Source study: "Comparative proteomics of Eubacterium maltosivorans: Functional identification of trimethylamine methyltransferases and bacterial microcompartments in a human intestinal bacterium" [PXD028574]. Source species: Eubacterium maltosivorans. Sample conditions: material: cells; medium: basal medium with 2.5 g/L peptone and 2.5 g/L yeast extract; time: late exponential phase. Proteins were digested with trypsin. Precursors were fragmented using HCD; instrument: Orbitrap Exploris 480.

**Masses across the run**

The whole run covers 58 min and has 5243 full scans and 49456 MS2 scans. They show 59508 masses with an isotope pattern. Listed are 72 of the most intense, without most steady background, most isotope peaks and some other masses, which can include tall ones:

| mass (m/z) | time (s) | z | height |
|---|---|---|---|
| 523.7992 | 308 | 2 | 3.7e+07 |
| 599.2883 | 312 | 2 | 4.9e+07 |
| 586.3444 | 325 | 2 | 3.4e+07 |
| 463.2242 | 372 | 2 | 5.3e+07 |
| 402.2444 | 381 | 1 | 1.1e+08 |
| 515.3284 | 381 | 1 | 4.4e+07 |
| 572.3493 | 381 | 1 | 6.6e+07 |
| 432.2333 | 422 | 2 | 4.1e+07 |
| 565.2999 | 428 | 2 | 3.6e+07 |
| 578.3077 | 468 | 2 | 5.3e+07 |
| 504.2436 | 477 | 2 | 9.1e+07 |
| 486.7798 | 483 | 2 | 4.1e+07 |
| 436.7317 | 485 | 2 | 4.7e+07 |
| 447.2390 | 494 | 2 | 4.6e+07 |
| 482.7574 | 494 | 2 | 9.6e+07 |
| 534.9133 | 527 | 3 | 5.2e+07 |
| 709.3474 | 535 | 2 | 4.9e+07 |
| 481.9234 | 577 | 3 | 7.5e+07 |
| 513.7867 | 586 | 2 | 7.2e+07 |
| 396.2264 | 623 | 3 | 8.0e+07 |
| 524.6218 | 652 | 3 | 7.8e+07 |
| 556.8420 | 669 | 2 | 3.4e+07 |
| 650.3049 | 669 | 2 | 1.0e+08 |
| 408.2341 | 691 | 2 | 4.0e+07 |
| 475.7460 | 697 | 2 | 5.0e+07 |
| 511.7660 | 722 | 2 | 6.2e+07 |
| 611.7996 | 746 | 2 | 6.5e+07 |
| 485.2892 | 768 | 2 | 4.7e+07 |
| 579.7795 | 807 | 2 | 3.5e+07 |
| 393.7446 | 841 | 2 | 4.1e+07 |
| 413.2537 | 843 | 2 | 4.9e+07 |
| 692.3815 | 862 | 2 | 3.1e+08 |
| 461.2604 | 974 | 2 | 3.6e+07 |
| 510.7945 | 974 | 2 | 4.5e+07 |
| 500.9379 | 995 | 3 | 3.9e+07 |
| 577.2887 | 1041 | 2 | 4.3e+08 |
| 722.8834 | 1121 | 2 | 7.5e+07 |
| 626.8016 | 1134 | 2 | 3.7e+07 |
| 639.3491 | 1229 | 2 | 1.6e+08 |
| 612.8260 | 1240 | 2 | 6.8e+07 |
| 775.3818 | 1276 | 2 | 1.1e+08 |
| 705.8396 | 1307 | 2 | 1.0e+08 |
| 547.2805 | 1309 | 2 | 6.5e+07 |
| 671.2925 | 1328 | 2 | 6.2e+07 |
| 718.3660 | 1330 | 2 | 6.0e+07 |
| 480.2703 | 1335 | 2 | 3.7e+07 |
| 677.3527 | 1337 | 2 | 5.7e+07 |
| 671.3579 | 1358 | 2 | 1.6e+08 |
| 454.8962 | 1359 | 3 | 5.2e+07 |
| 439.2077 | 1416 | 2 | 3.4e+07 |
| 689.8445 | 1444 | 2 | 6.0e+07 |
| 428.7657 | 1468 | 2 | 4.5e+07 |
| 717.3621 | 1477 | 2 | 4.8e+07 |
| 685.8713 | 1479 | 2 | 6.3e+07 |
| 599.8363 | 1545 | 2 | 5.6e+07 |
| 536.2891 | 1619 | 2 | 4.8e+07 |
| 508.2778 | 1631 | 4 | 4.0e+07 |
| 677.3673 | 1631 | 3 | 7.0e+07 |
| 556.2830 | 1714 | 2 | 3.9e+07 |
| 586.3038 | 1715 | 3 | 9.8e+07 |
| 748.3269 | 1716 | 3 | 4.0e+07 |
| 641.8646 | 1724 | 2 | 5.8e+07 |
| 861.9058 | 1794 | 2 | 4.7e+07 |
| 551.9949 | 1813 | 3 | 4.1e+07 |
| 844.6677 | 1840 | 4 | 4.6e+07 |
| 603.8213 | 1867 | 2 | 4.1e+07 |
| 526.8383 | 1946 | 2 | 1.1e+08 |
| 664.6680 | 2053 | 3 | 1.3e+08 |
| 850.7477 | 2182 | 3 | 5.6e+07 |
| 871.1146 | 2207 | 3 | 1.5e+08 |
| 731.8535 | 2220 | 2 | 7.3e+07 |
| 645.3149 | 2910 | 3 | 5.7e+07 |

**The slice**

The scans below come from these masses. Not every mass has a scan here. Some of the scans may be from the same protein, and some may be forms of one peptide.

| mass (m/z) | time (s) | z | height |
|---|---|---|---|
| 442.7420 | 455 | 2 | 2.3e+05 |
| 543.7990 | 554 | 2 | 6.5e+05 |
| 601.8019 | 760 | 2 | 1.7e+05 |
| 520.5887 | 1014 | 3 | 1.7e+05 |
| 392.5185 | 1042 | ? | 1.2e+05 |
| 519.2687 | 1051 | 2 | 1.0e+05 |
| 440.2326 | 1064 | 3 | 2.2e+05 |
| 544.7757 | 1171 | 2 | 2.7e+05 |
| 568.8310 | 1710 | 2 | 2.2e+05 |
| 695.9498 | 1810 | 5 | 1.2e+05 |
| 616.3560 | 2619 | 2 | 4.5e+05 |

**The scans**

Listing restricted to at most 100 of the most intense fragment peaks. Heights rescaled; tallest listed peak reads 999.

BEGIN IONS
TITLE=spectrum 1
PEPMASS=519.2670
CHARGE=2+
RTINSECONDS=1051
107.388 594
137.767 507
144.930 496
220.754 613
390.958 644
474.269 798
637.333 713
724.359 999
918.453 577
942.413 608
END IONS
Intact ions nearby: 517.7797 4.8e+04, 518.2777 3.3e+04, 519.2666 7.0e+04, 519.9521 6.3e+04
Marked peaks: 474.269 y4 | 637.333 y5 | 724.359 y6
Best candidate: EALSYAIDR
Probability: 0.90
Other possibilities: none in contention

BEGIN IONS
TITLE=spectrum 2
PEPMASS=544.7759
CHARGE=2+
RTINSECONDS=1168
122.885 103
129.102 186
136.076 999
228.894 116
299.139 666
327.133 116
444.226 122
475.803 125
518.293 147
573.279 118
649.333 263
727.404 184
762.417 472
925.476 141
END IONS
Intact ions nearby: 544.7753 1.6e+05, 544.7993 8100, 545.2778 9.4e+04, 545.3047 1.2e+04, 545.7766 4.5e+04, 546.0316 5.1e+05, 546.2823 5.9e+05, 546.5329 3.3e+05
Marked peaks: 518.293 y5 | 649.333 y6 | 762.417 y7 | 925.476 y8 | 327.133 b2 | 129.102 y1-H2O | 299.139 a2 | 136.076 imm(Y)
Best candidate: YYLMNSAVK
Probability: 0.99
Other possibilities: none in contention

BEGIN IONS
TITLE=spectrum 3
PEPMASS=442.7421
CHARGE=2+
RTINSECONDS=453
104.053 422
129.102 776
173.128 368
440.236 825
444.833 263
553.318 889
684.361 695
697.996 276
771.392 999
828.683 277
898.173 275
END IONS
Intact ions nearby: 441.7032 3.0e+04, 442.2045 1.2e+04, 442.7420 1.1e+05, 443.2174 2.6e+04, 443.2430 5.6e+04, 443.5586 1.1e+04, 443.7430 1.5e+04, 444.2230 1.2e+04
Marked peaks: 440.236 y3 | 553.318 y4 | 684.361 y5 | 771.392 y6 | 173.128 a2 | 104.053 imm(M)
Best candidate: LSMIHQR
Probability: 0.99
Other possibilities: none in contention

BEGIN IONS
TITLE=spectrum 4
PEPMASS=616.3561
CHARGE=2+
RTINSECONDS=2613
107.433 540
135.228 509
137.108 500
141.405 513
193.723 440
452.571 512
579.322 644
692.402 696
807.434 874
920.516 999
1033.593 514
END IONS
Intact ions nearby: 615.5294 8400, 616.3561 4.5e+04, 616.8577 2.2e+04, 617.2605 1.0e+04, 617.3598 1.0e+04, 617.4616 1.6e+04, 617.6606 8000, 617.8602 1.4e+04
Marked peaks: 579.322 y5 | 692.402 y6 | 807.434 y7 | 920.516 y8 | 1033.593 y9
Best candidate: PTILDLIAYGR
Probability: 0.99
Other possibilities: none in contention

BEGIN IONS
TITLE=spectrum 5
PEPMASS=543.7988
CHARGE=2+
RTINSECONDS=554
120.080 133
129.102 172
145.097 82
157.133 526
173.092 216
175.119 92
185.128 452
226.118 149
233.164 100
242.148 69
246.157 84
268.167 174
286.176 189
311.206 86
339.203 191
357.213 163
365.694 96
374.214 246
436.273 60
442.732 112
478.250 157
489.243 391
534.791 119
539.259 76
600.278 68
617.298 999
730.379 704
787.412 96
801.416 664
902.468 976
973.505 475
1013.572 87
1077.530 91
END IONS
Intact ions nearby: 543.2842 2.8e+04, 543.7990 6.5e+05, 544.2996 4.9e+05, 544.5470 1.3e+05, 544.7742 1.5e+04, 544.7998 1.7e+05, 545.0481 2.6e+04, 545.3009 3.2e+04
Marked peaks: 175.119 y1 | 246.157 y2 | 374.214 y3 | 489.243 y4 | 617.298 y5 | 730.379 y6 | 365.694 y6 2+ | 801.416 y7 | 902.468 y8 | 973.505 y9 | 185.128 b2 | 286.176 b3 | 357.213 b4 | 600.278 y5-NH3 | 442.732 y8-H2O 2+ | 478.250 y9-H2O 2+ | 268.167 b3-H2O | 339.203 b4-H2O | 157.133 a2 | 534.791 parent-H2O 2+ | 145.097 AT-CO internal | 173.092 AT internal | 242.148 IQ internal
Best candidate: IATAIQDQAR
Probability: 0.99
Other possibilities: none in contention

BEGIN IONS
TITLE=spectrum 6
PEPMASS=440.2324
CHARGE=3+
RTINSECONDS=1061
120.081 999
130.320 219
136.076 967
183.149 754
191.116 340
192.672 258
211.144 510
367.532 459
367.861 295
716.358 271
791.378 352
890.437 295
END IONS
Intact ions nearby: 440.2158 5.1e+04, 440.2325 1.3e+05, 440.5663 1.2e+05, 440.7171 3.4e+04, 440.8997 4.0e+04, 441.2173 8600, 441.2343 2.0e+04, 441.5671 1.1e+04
Marked peaks: 791.378 y7 | 890.437 y8 | 367.532 y10 3+ | 191.116 a2 | 120.081 imm(F)
Best candidate: FAPIVTMTHSSK
Probability: 0.60
Other possibilities: none in contention

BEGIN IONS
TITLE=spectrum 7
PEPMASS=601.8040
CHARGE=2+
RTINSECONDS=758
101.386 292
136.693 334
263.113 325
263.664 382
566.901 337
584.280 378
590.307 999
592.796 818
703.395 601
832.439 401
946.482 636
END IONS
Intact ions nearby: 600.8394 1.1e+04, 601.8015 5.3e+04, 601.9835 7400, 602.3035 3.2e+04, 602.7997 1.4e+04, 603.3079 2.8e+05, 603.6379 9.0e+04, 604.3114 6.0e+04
Marked peaks: 590.307 y5 | 703.395 y6 | 832.439 y7 | 946.482 y8 | 592.796 parent-H2O 2+
Best candidate: QQNELC[Propionamide]AAVR
Probability: 0.35
Other possibilities: none in contention

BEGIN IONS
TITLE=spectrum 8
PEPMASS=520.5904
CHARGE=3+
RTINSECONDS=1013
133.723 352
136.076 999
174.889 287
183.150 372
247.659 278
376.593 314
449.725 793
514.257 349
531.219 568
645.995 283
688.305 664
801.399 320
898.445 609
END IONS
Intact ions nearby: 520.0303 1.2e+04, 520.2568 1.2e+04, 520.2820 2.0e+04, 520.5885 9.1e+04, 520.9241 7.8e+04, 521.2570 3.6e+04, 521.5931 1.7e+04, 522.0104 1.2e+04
Marked peaks: 514.257 y4 | 688.305 y5 | 801.399 y6 | 898.445 y7 | 449.725 y7 2+ | 531.219 b5-H2O | 136.076 imm(Y)
Best candidate: QDYAAIPIC[Propionamide]HETK
Probability: 0.40
Other possibilities: none in contention

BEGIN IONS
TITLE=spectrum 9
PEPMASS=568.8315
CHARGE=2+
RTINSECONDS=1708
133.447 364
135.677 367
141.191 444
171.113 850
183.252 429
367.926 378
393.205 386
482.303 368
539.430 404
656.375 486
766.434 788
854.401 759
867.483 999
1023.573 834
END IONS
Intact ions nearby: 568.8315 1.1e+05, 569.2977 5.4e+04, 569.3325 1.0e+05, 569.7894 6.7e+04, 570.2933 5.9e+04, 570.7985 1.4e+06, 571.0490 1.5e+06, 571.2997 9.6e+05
Marked peaks: 766.434 y6 | 867.483 y7 | 1023.573 y9 | 171.113 b2
Best candidate: LGVTELLYTK
Probability: 0.90
Other possibilities: none in contention

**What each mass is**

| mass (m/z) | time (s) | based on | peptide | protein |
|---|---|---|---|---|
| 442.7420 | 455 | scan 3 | LSMIHQR | Type IV pilus twitching motility protein PilT (A0A4P9C8L1) |
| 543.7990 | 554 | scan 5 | IATAIQDQAR | ABC transporter substrate-binding protein (A0A4P9C9G0) |
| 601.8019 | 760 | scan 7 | QQNELC[Propionamide]AAVR (only a guess) | Type IV pilus twitching motility protein PilT (A0A4P9C8L1), if the peptide is right |
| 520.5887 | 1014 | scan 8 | QDYAAIPIC[Propionamide]HETK (only a guess) | ABC transporter substrate-binding protein (A0A4P9C9G0), if the peptide is right |
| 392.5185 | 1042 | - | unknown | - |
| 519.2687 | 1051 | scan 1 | EALSYAIDR | ABC transporter substrate-binding protein (A0A4P9C9G0) |
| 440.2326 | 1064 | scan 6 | FAPIVTMTHSSK (uncertain) | ABC transporter substrate-binding protein (A0A4P9C9G0), if the peptide is right |
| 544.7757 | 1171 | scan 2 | YYLMNSAVK | ABC transporter substrate-binding protein (A0A4P9C9G0) |
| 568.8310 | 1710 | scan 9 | LGVTELLYTK | nusB |
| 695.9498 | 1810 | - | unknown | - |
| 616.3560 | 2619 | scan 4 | PTILDLIAYGR | Type IV pilus twitching motility protein PilT (A0A4P9C8L1) |

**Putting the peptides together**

- Scans 1, 2 and 5: 3 peptides of ABC transporter substrate-binding protein (CPZ25_008150, A0A4P9C9G0). These scans cover residues 307-315, 384-393 and 500-508 of its 526 residues. Scans 6 and 8 may belong here too.
- Scans 3 and 4: 2 peptides of Type IV pilus twitching motility protein PilT (CPZ25_011020, A0A4P9C8L1). These scans cover residues 2-12 and 170-176 of its 349 residues. Scan 7 may belong here too.